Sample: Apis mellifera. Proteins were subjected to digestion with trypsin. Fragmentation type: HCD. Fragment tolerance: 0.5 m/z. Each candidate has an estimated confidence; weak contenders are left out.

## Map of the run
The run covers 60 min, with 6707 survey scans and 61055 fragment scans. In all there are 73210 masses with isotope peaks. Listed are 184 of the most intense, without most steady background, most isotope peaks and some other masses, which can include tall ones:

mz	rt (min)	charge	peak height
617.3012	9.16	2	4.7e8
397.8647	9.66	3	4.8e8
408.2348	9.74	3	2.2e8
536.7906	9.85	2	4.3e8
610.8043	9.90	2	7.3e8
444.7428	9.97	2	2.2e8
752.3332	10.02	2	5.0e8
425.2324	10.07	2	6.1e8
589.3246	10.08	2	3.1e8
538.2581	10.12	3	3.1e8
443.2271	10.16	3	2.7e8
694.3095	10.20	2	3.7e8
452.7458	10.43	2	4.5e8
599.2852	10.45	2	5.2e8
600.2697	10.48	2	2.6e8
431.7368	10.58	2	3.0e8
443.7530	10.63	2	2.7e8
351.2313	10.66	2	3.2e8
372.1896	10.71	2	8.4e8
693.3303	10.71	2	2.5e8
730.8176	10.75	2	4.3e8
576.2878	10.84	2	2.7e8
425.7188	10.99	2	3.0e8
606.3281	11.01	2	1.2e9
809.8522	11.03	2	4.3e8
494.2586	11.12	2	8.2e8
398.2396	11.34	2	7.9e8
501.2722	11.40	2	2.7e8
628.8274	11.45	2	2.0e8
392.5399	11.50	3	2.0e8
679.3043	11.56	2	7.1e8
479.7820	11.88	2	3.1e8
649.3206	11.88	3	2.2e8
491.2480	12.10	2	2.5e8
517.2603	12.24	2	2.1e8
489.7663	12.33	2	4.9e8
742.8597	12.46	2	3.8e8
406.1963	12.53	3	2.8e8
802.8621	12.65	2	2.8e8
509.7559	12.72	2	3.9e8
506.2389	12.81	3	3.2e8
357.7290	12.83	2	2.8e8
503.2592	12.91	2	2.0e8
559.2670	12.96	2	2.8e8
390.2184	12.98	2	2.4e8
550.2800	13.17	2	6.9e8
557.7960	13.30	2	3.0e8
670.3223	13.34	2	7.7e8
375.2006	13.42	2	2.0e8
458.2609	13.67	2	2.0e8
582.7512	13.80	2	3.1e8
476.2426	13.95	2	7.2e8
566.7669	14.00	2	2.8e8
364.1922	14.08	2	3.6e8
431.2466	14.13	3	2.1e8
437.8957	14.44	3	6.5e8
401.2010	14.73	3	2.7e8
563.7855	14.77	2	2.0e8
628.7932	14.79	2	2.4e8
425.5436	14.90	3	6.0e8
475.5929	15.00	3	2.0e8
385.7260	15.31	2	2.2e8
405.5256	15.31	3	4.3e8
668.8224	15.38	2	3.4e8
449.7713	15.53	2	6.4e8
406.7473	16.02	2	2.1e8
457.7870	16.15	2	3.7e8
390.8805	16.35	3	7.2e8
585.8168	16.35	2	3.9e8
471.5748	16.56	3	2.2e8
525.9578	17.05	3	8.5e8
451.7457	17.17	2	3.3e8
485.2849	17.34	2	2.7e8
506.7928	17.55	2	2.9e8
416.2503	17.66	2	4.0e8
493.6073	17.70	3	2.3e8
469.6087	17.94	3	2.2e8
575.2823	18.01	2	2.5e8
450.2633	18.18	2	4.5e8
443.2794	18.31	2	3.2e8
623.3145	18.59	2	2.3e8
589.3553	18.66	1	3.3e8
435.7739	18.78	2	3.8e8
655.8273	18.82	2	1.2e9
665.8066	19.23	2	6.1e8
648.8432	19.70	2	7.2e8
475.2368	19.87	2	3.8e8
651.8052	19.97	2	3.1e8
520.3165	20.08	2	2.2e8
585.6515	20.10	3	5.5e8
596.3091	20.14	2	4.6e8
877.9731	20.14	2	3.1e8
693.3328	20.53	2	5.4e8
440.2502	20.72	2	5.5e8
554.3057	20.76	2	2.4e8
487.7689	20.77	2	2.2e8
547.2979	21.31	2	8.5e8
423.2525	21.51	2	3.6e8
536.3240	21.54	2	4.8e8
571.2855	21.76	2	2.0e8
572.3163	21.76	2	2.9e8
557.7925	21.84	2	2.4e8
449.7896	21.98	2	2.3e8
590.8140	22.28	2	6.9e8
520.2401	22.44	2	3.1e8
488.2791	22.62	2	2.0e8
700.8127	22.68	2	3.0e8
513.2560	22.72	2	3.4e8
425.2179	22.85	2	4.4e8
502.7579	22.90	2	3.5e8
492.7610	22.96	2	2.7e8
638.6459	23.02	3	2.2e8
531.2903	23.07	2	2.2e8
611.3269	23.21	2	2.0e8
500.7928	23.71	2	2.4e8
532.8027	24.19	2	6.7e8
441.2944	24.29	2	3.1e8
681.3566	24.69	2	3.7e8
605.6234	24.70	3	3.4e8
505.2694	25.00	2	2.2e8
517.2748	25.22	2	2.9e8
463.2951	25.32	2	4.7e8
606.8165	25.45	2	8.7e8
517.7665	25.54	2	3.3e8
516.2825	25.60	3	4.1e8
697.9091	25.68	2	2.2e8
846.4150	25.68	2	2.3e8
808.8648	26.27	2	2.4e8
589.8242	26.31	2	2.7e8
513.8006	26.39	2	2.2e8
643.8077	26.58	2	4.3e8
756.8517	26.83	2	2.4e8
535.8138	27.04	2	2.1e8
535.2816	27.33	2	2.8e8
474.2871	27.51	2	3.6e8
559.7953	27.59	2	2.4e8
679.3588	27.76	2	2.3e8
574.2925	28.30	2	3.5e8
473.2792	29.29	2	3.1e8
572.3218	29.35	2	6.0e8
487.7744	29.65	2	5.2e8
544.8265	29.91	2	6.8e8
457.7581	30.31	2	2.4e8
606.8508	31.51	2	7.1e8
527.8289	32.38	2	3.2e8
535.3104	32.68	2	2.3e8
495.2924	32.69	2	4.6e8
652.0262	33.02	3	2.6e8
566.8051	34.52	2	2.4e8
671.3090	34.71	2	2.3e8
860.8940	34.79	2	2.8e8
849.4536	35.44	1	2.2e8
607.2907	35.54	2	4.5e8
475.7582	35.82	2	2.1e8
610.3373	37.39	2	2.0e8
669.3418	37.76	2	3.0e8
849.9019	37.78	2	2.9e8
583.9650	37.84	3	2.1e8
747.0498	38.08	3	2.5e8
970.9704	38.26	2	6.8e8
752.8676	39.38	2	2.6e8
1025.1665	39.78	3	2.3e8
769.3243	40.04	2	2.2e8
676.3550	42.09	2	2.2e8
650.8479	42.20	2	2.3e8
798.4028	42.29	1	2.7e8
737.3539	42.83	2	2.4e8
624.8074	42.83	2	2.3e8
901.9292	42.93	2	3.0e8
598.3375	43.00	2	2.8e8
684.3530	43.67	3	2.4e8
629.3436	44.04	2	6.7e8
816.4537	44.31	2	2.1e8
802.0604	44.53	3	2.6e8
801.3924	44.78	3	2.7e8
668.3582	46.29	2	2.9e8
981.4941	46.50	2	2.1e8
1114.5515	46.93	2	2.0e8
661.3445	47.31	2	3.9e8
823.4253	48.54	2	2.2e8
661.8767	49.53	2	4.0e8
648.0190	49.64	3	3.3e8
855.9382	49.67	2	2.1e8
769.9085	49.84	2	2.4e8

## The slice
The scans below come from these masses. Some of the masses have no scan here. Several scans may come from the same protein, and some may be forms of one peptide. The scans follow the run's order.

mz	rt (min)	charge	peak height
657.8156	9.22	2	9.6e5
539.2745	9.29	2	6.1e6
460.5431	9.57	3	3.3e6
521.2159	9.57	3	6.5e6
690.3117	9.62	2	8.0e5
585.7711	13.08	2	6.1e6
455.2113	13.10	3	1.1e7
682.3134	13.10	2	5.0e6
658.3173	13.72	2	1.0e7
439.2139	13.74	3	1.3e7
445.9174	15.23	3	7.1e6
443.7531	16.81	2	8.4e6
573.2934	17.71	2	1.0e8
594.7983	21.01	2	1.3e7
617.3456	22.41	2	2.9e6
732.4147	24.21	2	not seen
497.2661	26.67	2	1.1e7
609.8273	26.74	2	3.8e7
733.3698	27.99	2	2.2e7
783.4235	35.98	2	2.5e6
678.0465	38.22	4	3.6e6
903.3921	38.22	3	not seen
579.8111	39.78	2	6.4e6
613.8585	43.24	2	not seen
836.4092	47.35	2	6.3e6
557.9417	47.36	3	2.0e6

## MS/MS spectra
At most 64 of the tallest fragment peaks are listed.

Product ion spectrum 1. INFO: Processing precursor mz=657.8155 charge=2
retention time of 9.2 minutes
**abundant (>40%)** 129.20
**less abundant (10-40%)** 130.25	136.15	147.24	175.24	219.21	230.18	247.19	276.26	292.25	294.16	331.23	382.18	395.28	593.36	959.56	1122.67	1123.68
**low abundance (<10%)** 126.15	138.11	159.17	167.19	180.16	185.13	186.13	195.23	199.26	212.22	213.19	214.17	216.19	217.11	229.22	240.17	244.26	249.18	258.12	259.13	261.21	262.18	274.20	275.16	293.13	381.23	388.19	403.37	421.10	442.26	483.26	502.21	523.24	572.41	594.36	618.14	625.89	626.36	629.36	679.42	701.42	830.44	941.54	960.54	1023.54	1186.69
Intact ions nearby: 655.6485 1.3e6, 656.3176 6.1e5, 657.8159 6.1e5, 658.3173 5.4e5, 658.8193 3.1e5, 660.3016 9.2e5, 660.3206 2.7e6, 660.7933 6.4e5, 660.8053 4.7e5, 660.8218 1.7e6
What it could be:
1. KYEEELQTM[Oxidation]K, 99%
From: Nucleobindin-2 (LOC408600, A0A7M7III5)
Assignments: y_1-H2O = 129.20, immonium Y = 136.15, y_1 = 147.24, b_2-H2O = 274.20, b_2-NH3 = 275.16, y_2-H2O = 276.26, b_2 = 292.25, y_2 = 294.16, y_3 = 395.28, b_3-H2O = 403.37, b_3 = 421.10, y_4 = 523.24, b_5 = 679.42, y_8 = 1023.54, y_9 = 1186.69

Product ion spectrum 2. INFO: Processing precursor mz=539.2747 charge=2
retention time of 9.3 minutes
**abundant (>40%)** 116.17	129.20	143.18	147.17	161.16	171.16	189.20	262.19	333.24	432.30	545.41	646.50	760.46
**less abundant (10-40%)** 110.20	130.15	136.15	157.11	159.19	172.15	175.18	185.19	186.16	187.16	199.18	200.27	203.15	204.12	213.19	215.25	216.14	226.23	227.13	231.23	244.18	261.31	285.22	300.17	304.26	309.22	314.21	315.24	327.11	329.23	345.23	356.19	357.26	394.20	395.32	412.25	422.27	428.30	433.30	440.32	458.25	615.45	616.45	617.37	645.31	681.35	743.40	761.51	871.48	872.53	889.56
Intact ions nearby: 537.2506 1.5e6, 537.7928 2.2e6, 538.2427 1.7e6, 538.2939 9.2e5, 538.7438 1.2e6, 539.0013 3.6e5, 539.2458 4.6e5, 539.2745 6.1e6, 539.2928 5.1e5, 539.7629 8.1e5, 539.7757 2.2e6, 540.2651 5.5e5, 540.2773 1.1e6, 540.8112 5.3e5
What it could be:
1. STENTIVADK, 99%
From: Proteasome subunit beta (408353, A0A7M7R2D4)
Assignments: y_1-H2O = 129.20, y_1 = 147.17, a_2 = 161.16, b_2-H2O = 171.16, b_2 = 189.20, y_2-H2O = 244.18, y_2 = 262.19, b_3-H2O = 300.17, y_3 = 333.24, y_4 or b_4 = 432.30, y_5 = 545.41, y_6 = 646.50, y_7 = 760.46, y_7 M+1 = 761.51, y_8-NH3 = 872.53, y_8 = 889.56

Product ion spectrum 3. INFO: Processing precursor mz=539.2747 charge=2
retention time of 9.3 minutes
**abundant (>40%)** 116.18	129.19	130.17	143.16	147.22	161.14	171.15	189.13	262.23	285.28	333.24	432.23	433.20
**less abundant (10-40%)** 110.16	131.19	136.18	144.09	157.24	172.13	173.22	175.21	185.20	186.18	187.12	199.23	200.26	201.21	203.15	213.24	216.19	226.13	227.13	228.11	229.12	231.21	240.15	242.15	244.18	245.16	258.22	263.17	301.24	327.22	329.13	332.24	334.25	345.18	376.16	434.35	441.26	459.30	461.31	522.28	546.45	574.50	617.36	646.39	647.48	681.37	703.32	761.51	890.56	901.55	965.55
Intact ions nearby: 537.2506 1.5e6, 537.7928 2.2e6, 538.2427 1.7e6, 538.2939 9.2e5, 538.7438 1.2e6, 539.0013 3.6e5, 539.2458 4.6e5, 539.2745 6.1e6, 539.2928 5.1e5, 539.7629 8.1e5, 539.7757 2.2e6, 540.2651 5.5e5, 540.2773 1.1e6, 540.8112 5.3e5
The same precursor as scan 2 and at about the same time. Recurring here: that scan's b_2, y_1, y_2 and y_3.
What it could be:
1. STENTIVADK, 99%
From: Proteasome subunit beta (408353, A0A7M7R2D4)
Assignments: y_1-H2O = 129.19, y_1 = 147.22, a_2 = 161.14, b_2-H2O = 171.15, b_2 = 189.13, y_2-H2O = 244.18, y_2 = 262.23, y_3 = 333.24, b_4 or y_4 = 432.23, y_6 or b_6 = 646.39

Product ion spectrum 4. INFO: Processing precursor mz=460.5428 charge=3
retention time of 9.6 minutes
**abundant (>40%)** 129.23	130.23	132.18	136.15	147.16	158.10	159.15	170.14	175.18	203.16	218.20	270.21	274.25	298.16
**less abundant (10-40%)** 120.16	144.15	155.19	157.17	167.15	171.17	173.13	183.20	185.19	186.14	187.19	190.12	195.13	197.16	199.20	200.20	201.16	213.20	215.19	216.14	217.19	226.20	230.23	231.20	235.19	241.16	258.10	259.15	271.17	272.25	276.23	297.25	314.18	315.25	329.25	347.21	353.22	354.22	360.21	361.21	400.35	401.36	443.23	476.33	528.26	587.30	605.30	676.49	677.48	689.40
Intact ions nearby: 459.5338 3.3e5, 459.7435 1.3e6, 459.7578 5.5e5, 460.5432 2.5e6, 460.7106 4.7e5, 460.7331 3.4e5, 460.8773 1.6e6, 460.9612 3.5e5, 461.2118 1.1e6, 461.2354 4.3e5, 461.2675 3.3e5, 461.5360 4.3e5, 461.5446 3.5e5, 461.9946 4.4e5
What it could be:
1. WKPDM[Oxidation]TEEEAK, 99%
From: Proteasome subunit beta (408353, A0A7M7R2D4)
Assignments: y_1-H2O = 129.23, y_1 = 147.16, b_2^2 = 158.10, immonium W = 159.15, y_2 = 218.20, b_2-H2O = 297.25, y_3 = 347.21, y_4 = 476.33, y_5 = 605.30

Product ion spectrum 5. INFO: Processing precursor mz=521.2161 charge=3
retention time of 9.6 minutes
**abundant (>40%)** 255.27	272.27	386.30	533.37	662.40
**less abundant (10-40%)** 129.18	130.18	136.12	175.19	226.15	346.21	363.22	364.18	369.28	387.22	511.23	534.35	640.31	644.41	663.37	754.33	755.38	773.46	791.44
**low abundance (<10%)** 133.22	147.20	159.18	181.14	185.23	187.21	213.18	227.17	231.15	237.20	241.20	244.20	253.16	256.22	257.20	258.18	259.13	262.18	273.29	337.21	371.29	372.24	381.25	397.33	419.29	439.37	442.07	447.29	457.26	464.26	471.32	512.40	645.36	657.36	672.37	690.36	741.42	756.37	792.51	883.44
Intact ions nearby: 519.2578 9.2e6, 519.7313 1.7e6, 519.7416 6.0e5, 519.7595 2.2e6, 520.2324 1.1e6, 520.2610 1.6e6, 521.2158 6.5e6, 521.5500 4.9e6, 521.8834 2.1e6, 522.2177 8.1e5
What it could be:
1. QDHM[Oxidation]ENEEFNPR, 99%
From: Nucleobindin-2 (LOC408600, A0A7M7III5)
Assignments: y_1 = 175.19, b_2-H2O = 226.15, b_2 = 244.20, y_2 = 272.27, b_3-H2O = 363.22, b_3-NH3 = 364.18, y_3-NH3 = 369.28, b_3 = 381.25, y_3 = 386.30, y_3 M+1 = 387.22, b_4-NH3 = 511.23, y_4 = 533.37, y_4 M+1 = 534.35, b_5-NH3 = 640.31, y_5-H2O = 644.41, b_5 = 657.36, y_5 = 662.40, y_5 M+1 = 663.37, b_6-NH3 = 754.33, y_6-H2O = 773.46, y_6 = 791.44, y_6 M+1 = 792.51

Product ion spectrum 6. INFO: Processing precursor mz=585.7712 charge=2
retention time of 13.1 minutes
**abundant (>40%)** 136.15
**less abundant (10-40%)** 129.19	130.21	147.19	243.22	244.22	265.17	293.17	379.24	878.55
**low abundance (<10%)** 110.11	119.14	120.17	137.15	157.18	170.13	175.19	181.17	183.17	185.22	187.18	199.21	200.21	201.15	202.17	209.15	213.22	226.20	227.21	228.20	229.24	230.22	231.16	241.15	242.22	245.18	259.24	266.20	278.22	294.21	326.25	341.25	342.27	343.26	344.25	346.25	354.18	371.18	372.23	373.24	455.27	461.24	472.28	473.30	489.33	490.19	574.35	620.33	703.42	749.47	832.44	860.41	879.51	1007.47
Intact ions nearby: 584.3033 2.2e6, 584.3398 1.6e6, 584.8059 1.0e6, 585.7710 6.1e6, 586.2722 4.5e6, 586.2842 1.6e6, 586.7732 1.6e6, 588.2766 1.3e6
What it could be:
1. YEEELQTMK, 99%
From: Nucleobindin-2 (LOC408600, A0A7M7III5)
Assignments: y_1-H2O = 129.19, y_1 = 147.19, a_2 = 265.17, y_2 = 278.22, b_2 = 293.17, y_3 = 379.24, y_4-H2O = 489.33, y_5 = 620.33, y_6 = 749.47, y_7-H2O = 860.41, y_7 = 878.55, y_7 M+1 = 879.51

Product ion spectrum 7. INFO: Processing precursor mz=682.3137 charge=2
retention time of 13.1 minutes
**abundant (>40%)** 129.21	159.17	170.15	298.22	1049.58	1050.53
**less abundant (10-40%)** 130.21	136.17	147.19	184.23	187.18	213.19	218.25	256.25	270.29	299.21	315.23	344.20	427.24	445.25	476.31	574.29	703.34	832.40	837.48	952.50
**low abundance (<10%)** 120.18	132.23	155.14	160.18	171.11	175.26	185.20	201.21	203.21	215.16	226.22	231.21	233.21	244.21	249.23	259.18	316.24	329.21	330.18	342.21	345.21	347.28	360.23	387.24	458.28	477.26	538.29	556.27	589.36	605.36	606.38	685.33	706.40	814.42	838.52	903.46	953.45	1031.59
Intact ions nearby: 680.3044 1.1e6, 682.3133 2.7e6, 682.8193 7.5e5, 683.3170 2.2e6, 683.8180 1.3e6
Relative to scan 4, the neutral mass is about 15.99 Da lighter. Shared peaks include scan 4's y_1, y_2, y_3, y_4 and y_5.
What it could be:
1. WKPDMTEEEAK, 99%
From: Proteasome subunit beta (408353, A0A7M7R2D4)
Assignments: y_1-H2O = 129.21, y_1 = 147.19, y_2-NH3 = 201.21, y_2 = 218.25, b_2-NH3 = 298.22, b_2 = 315.23, y_3-H2O = 329.21, y_3 = 347.28, y_4-H2O = 458.28, y_4 = 476.31, y_4 M+1 = 477.26, y_10^2 = 589.36, y_5 = 605.36, y_6 = 706.40, y_7 = 837.48, y_7 M+1 = 838.52, y_8 = 952.50, y_8 M+1 = 953.45, y_9-H2O = 1031.59, y_9 = 1049.58, y_9 M+1 = 1050.53

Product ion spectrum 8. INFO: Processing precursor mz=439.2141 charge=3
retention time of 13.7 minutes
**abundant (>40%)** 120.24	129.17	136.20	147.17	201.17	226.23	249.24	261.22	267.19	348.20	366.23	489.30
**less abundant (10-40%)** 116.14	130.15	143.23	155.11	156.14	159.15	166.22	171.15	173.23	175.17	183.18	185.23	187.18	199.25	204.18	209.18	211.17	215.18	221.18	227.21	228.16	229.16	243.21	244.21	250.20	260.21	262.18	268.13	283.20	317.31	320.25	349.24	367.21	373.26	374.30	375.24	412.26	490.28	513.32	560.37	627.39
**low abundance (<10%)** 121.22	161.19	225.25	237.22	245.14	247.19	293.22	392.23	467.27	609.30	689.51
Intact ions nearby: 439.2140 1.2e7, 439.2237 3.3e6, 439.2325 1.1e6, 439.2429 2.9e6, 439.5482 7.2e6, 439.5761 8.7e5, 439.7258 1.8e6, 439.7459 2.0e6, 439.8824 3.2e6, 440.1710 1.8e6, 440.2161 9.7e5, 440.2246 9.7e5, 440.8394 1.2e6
What it could be:
1. EHVFNEADLNK, 99%
From: Nucleobindin-2 (LOC408600, A0A7M7III5)
Assignments: immonium F = 120.24, y_1-H2O = 129.17, y_1 = 147.17, y_2-H2O = 243.21, y_2 = 261.22, b_2 = 267.19, b_3-H2O = 348.20, b_3 = 366.23, b_3 M+1 = 367.21, y_3 = 374.30, y_4 = 489.30, y_4 M+1 = 490.28, b_4 = 513.32, y_5 = 560.37, b_5-H2O = 609.30, b_5 = 627.39

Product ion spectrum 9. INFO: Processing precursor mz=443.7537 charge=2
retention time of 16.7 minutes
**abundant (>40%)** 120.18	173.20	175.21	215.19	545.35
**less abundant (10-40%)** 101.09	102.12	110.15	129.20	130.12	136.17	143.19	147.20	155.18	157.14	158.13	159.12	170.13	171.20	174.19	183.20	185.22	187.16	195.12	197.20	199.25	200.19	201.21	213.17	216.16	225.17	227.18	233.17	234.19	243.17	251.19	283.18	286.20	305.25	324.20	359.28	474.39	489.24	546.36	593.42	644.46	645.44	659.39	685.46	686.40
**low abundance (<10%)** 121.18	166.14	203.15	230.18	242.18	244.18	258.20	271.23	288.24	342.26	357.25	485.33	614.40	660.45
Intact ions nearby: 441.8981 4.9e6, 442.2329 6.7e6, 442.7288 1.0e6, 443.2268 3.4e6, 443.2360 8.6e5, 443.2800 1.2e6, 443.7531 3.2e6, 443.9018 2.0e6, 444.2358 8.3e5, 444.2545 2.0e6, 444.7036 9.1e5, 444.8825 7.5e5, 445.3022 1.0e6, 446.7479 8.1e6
What it could be:
1. ELVADAIR, 99%
From: Proteasome subunit beta (408353, A0A7M7R2D4)
Assignments: y_1-H2O = 157.14, y_1 = 175.21, a_2 = 215.19, b_2-H2O = 225.17, b_2 = 243.17, y_2-NH3 = 271.23, y_2 = 288.24, b_3-H2O = 324.20, b_3 = 342.26, y_3 = 359.28, y_4 = 474.39, y_5 = 545.35, y_5 M+1 = 546.36, y_6 = 644.46, y_6 M+1 = 645.44

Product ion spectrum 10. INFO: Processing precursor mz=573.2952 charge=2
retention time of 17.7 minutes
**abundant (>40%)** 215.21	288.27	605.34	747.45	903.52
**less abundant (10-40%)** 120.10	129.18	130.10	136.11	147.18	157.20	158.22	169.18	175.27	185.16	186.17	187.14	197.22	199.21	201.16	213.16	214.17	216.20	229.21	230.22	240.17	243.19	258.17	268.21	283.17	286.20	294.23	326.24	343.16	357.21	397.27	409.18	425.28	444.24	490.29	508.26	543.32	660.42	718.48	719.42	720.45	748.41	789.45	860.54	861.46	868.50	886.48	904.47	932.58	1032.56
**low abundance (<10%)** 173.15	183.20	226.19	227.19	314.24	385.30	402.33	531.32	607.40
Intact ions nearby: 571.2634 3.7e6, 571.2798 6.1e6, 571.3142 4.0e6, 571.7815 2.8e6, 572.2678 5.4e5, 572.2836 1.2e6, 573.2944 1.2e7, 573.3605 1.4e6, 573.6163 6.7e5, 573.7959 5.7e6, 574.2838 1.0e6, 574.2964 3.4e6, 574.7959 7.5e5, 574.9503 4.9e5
What it could be:
1. LENALDSDIR, 98%
From: Nucleobindin-2 (LOC408600, A0A7M7III5)
Assignments: y_1-H2O = 157.20, y_1 = 175.27, a_2 = 215.21, b_2 = 243.19, y_2 = 288.27, b_3 = 357.21, y_3-H2O = 385.30, y_4 = 490.29, y_5 = 605.34, y_6 = 718.48, y_6 M+1 = 719.42, y_7 = 789.45, y_8-NH3 = 886.48, y_8 = 903.52, y_8 M+1 = 904.47, y_9 = 1032.56

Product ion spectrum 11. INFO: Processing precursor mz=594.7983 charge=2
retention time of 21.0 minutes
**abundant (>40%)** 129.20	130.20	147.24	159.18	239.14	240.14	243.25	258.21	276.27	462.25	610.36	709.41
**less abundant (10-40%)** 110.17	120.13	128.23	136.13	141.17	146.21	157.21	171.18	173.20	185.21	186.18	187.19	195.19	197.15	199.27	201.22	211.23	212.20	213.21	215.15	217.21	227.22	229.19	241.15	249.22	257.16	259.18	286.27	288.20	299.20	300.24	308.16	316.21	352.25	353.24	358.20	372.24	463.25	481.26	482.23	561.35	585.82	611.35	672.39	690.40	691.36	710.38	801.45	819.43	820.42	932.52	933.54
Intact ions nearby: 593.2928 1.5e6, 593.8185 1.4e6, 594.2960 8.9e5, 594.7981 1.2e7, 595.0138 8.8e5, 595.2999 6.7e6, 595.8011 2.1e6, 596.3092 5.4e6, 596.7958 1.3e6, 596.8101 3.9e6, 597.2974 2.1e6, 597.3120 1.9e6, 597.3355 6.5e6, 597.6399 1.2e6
What it could be:
1. QQLEEVWEK, 99%
From: Nucleobindin-2 (LOC408600, A0A7M7III5)
Assignments: y_1-H2O = 129.20, y_1 = 147.24, immonium W = 159.18, a_2 = 229.19, b_2-H2O = 239.14, b_2-NH3 = 240.14, b_2 = 257.16, y_2 = 276.27, b_3-H2O = 352.25, b_3-NH3 = 353.24, y_3 = 462.25, y_3 M+1 = 463.25, b_4-H2O = 481.26, y_4 = 561.35, prec-H2O^2 = 585.82, b_5-H2O = 610.36, y_5-H2O = 672.39, y_5 = 690.40, y_5 M+1 = 691.36, b_6-H2O = 709.41, y_6-H2O = 801.45, y_6 = 819.43, y_6 M+1 = 820.42, y_7 = 932.52, y_7 M+1 = 933.54

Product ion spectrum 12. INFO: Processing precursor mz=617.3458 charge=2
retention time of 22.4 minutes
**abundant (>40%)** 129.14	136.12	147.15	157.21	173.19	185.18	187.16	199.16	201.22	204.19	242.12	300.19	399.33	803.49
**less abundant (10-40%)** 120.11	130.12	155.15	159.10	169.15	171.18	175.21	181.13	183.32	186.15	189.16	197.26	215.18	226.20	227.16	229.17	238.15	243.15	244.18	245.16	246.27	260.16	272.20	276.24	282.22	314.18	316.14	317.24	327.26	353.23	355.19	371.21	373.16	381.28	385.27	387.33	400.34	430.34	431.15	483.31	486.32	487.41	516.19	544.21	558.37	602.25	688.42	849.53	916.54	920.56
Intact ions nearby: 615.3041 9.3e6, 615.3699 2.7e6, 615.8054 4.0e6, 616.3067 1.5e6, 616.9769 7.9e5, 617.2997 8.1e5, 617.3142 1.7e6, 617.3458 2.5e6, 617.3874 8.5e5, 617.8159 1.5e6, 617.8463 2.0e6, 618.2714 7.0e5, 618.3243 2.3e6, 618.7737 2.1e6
What it could be:
1. IAEAYQAGLIGK, 99%
From: NADH dehydrogenase [ubiquinone] flavoprotein 1, mitochondrial (LOC408367, A0A7M7R2Q7)
Assignments: y_1-H2O = 129.14, immonium Y = 136.12, y_1 = 147.15, a_2 = 157.21, b_2 = 185.18, y_2 = 204.19, b_3 = 314.18, y_3 = 317.24, b_4 = 385.27, y_4 = 430.34, y_5 = 487.41, y_6 = 558.37, y_8 = 849.53, y_9 = 920.56

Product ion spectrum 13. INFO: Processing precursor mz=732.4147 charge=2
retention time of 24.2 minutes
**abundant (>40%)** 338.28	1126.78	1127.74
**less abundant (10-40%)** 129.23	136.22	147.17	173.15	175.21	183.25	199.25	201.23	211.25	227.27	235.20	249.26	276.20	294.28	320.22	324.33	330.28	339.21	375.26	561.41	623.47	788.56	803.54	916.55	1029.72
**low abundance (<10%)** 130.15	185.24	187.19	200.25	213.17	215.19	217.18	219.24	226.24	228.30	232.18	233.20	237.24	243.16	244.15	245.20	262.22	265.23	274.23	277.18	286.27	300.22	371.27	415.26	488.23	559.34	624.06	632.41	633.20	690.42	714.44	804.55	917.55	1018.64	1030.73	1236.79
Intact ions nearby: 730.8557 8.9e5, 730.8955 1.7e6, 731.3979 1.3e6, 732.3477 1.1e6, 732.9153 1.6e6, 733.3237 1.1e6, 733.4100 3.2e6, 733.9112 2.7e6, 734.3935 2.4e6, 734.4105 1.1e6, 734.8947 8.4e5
What it could be:
1. TVHPIIIEGETVR, 99%
From: Proteasome subunit beta (408353, A0A7M7R2D4)
Assignments: a_2 = 173.15, y_1 = 175.21, b_2-H2O = 183.25, b_2 = 201.23, y_2 = 274.23, b_3-H2O = 320.22, b_3 = 338.28, y_3 = 375.26, y_5 = 561.41, y_11-H2O^2 = 623.47, y_11^2 = 632.41, y_6 = 690.42, y_7 = 803.54, y_7 M+1 = 804.55, y_8 = 916.55, y_8 M+1 = 917.55, y_9 = 1029.72, y_9 M+1 = 1030.73, y_10 = 1126.78, y_10 M+1 = 1127.74

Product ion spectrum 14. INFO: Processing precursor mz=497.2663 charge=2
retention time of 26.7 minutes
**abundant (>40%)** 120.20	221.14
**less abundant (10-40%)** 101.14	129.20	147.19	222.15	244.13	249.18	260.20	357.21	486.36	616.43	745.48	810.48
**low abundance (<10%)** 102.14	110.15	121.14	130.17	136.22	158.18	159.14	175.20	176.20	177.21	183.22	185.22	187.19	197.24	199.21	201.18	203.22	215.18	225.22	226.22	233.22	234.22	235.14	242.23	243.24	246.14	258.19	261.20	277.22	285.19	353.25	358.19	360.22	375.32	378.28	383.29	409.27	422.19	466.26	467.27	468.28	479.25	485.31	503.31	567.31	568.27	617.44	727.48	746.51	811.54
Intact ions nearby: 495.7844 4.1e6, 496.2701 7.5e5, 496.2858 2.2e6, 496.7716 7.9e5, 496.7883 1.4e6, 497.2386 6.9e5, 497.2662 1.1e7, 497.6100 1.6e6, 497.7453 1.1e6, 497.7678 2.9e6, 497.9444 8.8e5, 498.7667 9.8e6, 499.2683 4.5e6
What it could be:
1. TFEIQDLK, 99%
From: Nucleobindin-2 (LOC408600, A0A7M7III5)
Assignments: immonium F = 120.20, y_1-H2O = 129.20, y_1 = 147.19, a_2 = 221.14, y_2-H2O = 242.23, b_2 = 249.18, y_2 = 260.20, y_3-H2O = 357.21, b_3-H2O = 360.22, y_3 = 375.32, b_3 = 378.28, y_4-H2O = 485.31, y_4-NH3 = 486.36, y_4 = 503.31, y_5 = 616.43, y_5 M+1 = 617.44, y_6-H2O = 727.48, y_6 = 745.48, y_6 M+1 = 746.51

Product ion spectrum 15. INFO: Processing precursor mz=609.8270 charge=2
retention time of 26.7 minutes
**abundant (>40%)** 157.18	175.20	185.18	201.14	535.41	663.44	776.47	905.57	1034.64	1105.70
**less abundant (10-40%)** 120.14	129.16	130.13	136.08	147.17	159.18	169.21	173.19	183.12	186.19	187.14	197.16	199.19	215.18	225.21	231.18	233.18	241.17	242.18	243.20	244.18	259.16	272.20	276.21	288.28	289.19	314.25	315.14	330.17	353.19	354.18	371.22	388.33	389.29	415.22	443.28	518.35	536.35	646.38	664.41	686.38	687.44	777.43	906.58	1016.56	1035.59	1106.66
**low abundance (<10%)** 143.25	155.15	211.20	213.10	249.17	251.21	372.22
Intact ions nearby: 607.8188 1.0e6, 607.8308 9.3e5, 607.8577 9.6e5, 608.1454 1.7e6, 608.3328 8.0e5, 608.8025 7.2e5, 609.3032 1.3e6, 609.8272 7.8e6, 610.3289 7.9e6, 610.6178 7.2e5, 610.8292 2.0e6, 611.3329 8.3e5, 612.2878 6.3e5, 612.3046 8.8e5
What it could be:
1. IAEELQFVNR, 99%
From: Nucleobindin-2 (LOC408600, A0A7M7III5)
Assignments: immonium F = 120.14, a_2 = 157.18, y_1 = 175.20, b_2 = 185.18, y_2-NH3 = 272.20, y_2 = 289.19, b_3 = 314.25, y_3 = 388.33, a_4 = 415.22, b_4 = 443.28, y_4 = 535.41, y_4 M+1 = 536.35, y_5-NH3 = 646.38, y_5 = 663.44, y_5 M+1 = 664.41, y_6 = 776.47, y_6 M+1 = 777.43, y_7 = 905.57, y_7 M+1 = 906.58, y_8 = 1034.64, y_8 M+1 = 1035.59, y_9 = 1105.70, y_9 M+1 = 1106.66

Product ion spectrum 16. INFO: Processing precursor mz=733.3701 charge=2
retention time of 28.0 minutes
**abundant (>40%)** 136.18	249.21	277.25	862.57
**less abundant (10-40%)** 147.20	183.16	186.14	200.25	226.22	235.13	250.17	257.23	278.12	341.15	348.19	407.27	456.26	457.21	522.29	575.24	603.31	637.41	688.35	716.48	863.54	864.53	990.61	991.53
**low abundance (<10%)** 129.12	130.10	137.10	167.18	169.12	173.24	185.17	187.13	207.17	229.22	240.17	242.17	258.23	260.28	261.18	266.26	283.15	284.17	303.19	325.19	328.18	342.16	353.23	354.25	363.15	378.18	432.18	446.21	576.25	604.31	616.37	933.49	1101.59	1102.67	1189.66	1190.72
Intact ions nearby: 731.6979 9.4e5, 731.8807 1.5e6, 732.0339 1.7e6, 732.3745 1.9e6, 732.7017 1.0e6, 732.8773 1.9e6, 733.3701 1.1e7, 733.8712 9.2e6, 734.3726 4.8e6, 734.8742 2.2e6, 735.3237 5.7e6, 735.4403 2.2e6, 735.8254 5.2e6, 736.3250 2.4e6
What it could be:
1. LYAQGAPQDDFLK, 99%
From: Nucleobindin-2 (LOC408600, A0A7M7III5)
Assignments: y_1-H2O = 129.12, y_1-NH3 = 130.10, immonium Y = 136.18, y_1 = 147.20, y_2-H2O = 242.17, a_2 = 249.21, y_2 = 260.28, b_2 = 277.25, b_3 = 348.19, y_3 = 407.27, y_4 = 522.29, y_5 = 637.41, y_7 = 862.57, y_7 M+1 = 863.54, y_8 = 933.49, y_9 = 990.61, y_9 M+1 = 991.53, y_10-NH3 = 1101.59, y_10-NH3 M+1 = 1102.67, y_11 = 1189.66

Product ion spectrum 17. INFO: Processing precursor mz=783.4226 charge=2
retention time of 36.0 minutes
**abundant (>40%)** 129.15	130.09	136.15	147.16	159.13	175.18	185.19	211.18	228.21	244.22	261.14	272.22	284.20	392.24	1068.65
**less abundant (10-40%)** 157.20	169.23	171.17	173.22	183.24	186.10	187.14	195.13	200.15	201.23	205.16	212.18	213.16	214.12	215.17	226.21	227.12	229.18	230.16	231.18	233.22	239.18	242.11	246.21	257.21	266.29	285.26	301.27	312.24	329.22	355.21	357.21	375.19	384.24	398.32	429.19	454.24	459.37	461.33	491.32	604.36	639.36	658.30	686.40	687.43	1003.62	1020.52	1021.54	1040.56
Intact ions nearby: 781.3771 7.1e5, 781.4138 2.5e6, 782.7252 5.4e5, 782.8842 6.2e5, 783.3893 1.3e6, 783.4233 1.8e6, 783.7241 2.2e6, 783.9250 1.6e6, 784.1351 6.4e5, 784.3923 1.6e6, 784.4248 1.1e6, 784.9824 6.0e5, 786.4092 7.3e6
What it could be:
1. VQTSFGTAAVIVMNK, 99%
From: NADH dehydrogenase [ubiquinone] flavoprotein 1, mitochondrial (LOC408367, A0A7M7R2Q7)
Assignments: y_1-H2O = 129.15, y_1 = 147.16, a_2 = 200.15, b_2-NH3 = 211.18, b_2 = 228.21, y_2 = 261.14, a_3 = 301.27, b_3-NH3 = 312.24, b_3 = 329.22, y_3-NH3 = 375.19, y_3 = 392.24, b_4-H2O = 398.32, y_4 = 491.32, y_5 = 604.36, y_10 = 1003.62

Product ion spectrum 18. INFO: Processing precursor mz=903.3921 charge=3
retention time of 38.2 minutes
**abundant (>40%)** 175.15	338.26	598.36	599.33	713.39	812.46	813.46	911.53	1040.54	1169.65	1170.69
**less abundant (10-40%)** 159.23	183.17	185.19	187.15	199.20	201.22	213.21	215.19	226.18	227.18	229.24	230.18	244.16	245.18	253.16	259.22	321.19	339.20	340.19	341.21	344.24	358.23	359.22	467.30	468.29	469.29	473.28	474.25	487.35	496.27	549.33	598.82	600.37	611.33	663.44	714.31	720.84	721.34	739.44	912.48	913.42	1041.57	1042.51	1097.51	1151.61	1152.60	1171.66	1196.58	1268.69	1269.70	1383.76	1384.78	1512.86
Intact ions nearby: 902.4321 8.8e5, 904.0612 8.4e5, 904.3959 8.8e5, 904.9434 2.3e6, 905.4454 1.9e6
What it could be:
1. DKDHDKNDEVEDVEEVVDMEYR, 99%
From: Nucleobindin-2 (LOC408600, A0A7M7III5)
Assignments: y_1 = 175.15, b_2-H2O = 226.18, b_2 = 244.16, y_2-NH3 = 321.19, y_2 = 338.26, b_3-H2O = 341.21, b_3 = 359.22, y_3 = 467.30, b_4 = 496.27, b_9^2 = 549.33, y_4 = 598.36, b_10^2 = 598.82, b_5 = 611.33, b_11^2 = 663.44, y_5 = 713.39, y_5 M+1 = 714.31, b_12^2 = 720.84, b_6 = 739.44, y_6 = 812.46, y_6 M+1 = 813.46, y_7 = 911.53, y_7 M+1 = 912.48, y_8 = 1040.54, y_8 M+1 = 1041.57, b_9 = 1097.51, y_9-H2O = 1151.61, y_9 = 1169.65, y_9 M+1 = 1170.69, b_10 = 1196.58, y_10 = 1268.69, y_10 M+1 = 1269.70, y_11 = 1383.76, y_11 M+1 = 1384.78, y_12 = 1512.86

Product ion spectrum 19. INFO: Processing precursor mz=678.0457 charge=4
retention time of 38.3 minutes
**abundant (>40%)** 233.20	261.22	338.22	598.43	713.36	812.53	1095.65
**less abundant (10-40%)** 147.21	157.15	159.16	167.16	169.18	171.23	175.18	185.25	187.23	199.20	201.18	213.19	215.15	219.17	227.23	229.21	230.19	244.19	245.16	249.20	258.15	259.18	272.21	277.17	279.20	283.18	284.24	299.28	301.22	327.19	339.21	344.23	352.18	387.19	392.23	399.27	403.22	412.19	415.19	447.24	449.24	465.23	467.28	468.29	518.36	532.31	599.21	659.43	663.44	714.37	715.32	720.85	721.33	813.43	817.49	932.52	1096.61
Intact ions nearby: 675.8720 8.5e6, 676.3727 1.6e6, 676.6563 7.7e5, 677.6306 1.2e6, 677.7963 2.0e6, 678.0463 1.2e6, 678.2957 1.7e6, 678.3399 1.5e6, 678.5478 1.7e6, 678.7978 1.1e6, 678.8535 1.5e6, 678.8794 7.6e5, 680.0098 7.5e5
What it could be:
1. DKDHDKNDEVEDVEEVVDMEYR via the M+1 peak, 85%
From: Nucleobindin-2 (LOC408600, A0A7M7III5)
Assignments: y_1-H2O = 157.15, y_1 = 175.18, b_2 = 244.19, y_2 = 338.22, y_3-H2O = 449.24, y_3 = 467.28, y_4 = 598.43, b_11^2 = 663.44, y_5 = 713.36, y_5 M+1 = 714.37, b_12^2 = 720.85, y_6 = 812.53, y_6 M+1 = 813.43

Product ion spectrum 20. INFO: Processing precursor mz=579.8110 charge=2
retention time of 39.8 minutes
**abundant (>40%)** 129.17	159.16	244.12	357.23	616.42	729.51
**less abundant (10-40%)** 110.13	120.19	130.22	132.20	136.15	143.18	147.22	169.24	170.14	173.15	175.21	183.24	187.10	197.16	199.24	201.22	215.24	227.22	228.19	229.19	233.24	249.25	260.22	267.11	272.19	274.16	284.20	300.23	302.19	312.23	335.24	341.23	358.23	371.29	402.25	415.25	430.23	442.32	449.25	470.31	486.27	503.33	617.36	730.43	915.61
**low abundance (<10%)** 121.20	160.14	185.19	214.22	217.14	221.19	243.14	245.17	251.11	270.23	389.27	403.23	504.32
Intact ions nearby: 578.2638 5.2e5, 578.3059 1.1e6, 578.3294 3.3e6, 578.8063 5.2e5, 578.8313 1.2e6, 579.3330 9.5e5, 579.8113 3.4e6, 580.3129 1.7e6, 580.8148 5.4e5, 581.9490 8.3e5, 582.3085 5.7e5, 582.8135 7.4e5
What it could be:
1. GADWIINEIK, 99%
From: NADH dehydrogenase [ubiquinone] flavoprotein 1, mitochondrial (LOC408367, A0A7M7R2Q7)
Assignments: b_2 or y_1-H2O = 129.17, y_1 = 147.22, immonium W = 159.16, b_3 = 244.12, y_2 = 260.22, y_3-H2O = 371.29, y_3 = 389.27, a_4 = 402.25, b_4 = 430.23, y_4-NH3 = 486.27, y_4 = 503.33, y_4 M+1 = 504.32, y_5 = 616.42, y_5 M+1 = 617.36, y_6 = 729.51, y_6 M+1 = 730.43, y_7 = 915.61

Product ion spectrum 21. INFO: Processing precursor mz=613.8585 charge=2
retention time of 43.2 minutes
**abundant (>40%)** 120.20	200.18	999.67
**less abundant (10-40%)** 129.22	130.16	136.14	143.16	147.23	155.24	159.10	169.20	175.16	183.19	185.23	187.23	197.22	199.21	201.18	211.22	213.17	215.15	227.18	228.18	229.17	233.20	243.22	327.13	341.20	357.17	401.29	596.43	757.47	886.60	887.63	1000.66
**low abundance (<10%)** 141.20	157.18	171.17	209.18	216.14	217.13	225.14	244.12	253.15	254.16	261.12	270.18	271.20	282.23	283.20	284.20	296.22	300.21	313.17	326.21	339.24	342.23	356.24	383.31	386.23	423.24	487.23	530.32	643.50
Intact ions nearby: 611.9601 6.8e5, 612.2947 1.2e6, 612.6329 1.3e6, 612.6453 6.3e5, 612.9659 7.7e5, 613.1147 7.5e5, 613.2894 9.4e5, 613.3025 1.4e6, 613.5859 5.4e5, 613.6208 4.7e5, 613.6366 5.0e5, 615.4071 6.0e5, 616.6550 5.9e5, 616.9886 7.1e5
What it could be:
1. NIIENIEILR, 99%
From: Kinesin-like protein Klp61F isoform X1 (LOC100577649, A0A7M7MQT9)
Assignments: y_1-H2O = 157.18, y_1 = 175.16, a_2 = 200.18, b_2-NH3 = 211.22, b_2 = 228.18, y_2-H2O = 270.18, a_3 = 313.17, b_3 = 341.20, y_3-H2O = 383.31, y_3 = 401.29, y_4 = 530.32, y_5 = 643.50, y_6 = 757.47, y_7 = 886.60, y_7 M+1 = 887.63, y_8 = 999.67, y_8 M+1 = 1000.66

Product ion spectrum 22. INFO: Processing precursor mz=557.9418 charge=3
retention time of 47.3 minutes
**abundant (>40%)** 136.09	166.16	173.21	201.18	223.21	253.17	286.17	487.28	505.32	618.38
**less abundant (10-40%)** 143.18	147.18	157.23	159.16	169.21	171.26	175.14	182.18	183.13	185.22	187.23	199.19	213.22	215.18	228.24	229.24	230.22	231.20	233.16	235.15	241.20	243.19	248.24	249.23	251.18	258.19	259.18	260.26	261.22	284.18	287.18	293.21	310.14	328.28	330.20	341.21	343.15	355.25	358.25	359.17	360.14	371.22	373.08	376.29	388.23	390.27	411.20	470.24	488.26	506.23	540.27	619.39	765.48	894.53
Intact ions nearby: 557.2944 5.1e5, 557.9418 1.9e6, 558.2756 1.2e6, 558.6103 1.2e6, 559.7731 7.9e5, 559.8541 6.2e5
What it could be:
1. DGLISYEEFLEQTK, 99%
From: Nucleobindin-2 (LOC408600, A0A7M7III5)
Assignments: immonium Y = 136.09, y_1 = 147.18, b_2 = 173.21, y_2 = 248.24, y_4^2 = 253.17, a_3 = 258.19, b_3 = 286.17, y_3-H2O = 358.25, y_3 = 376.29, y_4 = 505.32, y_4 M+1 = 506.23, y_5 = 618.38, y_5 M+1 = 619.39, y_6 = 765.48, y_7 = 894.53

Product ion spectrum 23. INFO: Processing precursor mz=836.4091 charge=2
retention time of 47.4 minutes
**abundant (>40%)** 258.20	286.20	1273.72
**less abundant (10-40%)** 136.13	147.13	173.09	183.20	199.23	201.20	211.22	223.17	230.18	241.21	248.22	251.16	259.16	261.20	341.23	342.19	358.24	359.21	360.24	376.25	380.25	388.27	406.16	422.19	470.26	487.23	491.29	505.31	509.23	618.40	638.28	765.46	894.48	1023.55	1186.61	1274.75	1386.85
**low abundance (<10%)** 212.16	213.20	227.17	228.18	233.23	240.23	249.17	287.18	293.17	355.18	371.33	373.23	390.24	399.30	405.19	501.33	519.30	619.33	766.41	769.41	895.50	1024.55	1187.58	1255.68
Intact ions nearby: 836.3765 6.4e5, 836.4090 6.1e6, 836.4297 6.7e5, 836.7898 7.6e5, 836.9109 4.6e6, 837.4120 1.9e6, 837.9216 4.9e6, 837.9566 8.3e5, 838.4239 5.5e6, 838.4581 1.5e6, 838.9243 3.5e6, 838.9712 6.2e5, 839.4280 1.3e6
Same neutral mass as scan 22, at another charge and at about the same time. Recurring here: scan 22's b_3, y_1, y_2, y_3, y_4, y_5, y_6 and y_7.
What it could be:
1. DGLISYEEFLEQTK, 99%
From: Nucleobindin-2 (LOC408600, A0A7M7III5)
Assignments: immonium Y = 136.13, y_1 = 147.13, b_2 = 173.09, y_2-H2O = 230.18, y_2 = 248.22, a_3 = 258.20, b_3 = 286.20, y_3-H2O = 358.24, y_3-NH3 = 359.21, a_4 = 371.33, y_3 = 376.25, b_4 = 399.30, y_4-H2O = 487.23, y_4 = 505.31, y_5 = 618.40, y_5 M+1 = 619.33, y_6 = 765.46, y_6 M+1 = 766.41, y_7 = 894.48, y_7 M+1 = 895.50, y_8 = 1023.55, y_8 M+1 = 1024.55, y_9 = 1186.61, y_9 M+1 = 1187.58, y_10-H2O = 1255.68, y_10 = 1273.72, y_10 M+1 = 1274.75, y_11 = 1386.85

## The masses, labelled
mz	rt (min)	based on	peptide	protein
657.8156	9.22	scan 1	KYEEELQTM[Oxidation]K	Nucleobindin-2 (A0A7M7III5)
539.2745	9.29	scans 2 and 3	STENTIVADK	Proteasome subunit beta (A0A7M7R2D4)
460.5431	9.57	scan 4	WKPDM[Oxidation]TEEEAK	Proteasome subunit beta (A0A7M7R2D4)
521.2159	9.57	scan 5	QDHM[Oxidation]ENEEFNPR	Nucleobindin-2 (A0A7M7III5)
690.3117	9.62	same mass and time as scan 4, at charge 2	WKPDM[Oxidation]TEEEAK	Proteasome subunit beta (A0A7M7R2D4)
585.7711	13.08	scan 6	YEEELQTMK	Nucleobindin-2 (A0A7M7III5)
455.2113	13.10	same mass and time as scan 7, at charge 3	WKPDMTEEEAK	Proteasome subunit beta (A0A7M7R2D4)
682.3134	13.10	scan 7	WKPDMTEEEAK	Proteasome subunit beta (A0A7M7R2D4)
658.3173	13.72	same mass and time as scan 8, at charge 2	EHVFNEADLNK	Nucleobindin-2 (A0A7M7III5)
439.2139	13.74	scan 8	EHVFNEADLNK	Nucleobindin-2 (A0A7M7III5)
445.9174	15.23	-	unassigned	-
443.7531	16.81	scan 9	ELVADAIR	Proteasome subunit beta (A0A7M7R2D4)
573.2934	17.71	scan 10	LENALDSDIR	Nucleobindin-2 (A0A7M7III5)
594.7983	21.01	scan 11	QQLEEVWEK	Nucleobindin-2 (A0A7M7III5)
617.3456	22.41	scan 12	IAEAYQAGLIGK	NADH dehydrogenase [ubiquinone] flavoprotein 1, mitochondrial (A0A7M7R2Q7)
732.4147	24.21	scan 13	TVHPIIIEGETVR	Proteasome subunit beta (A0A7M7R2D4)
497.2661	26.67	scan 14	TFEIQDLK	Nucleobindin-2 (A0A7M7III5)
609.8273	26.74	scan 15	IAEELQFVNR	Nucleobindin-2 (A0A7M7III5)
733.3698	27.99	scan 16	LYAQGAPQDDFLK	Nucleobindin-2 (A0A7M7III5)
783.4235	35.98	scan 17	VQTSFGTAAVIVMNK	NADH dehydrogenase [ubiquinone] flavoprotein 1, mitochondrial (A0A7M7R2Q7)
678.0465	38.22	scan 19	DKDHDKNDEVEDVEEVVDMEYR via the M+1 peak	Nucleobindin-2 (A0A7M7III5)
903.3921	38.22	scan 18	DKDHDKNDEVEDVEEVVDMEYR	Nucleobindin-2 (A0A7M7III5)
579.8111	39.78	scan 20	GADWIINEIK	NADH dehydrogenase [ubiquinone] flavoprotein 1, mitochondrial (A0A7M7R2Q7)
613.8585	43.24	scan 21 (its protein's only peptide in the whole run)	NIIENIEILR	Kinesin-like protein Klp61F isoform X1 (A0A7M7MQT9) (rests on one peptide)
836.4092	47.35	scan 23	DGLISYEEFLEQTK	Nucleobindin-2 (A0A7M7III5)
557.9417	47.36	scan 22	DGLISYEEFLEQTK	Nucleobindin-2 (A0A7M7III5)

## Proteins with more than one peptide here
- Scans 1, 5, 6, 8, 10, 11, 14, 15, 16, 18, 19, 22 and 23: 11 peptides of Nucleobindin-2 (LOC408600, A0A7M7III5). These scans cover residues 27-48, 68-77, 81-90, 139-146, 192-201, 217-237, 267-279 and 289-313 of its 534 residues.
- Scans 2, 3, 4, 7, 9 and 13: 4 peptides of Proteasome subunit beta (408353, A0A7M7R2D4). These scans cover residues 59-68, 181-199 and 254-266 of its 277 residues.
- Scans 12, 17 and 20: 3 peptides of NADH dehydrogenase [ubiquinone] flavoprotein 1, mitochondrial (LOC408367, A0A7M7R2Q7). These scans cover residues 92-101, 193-204 and 365-379 of its 479 residues.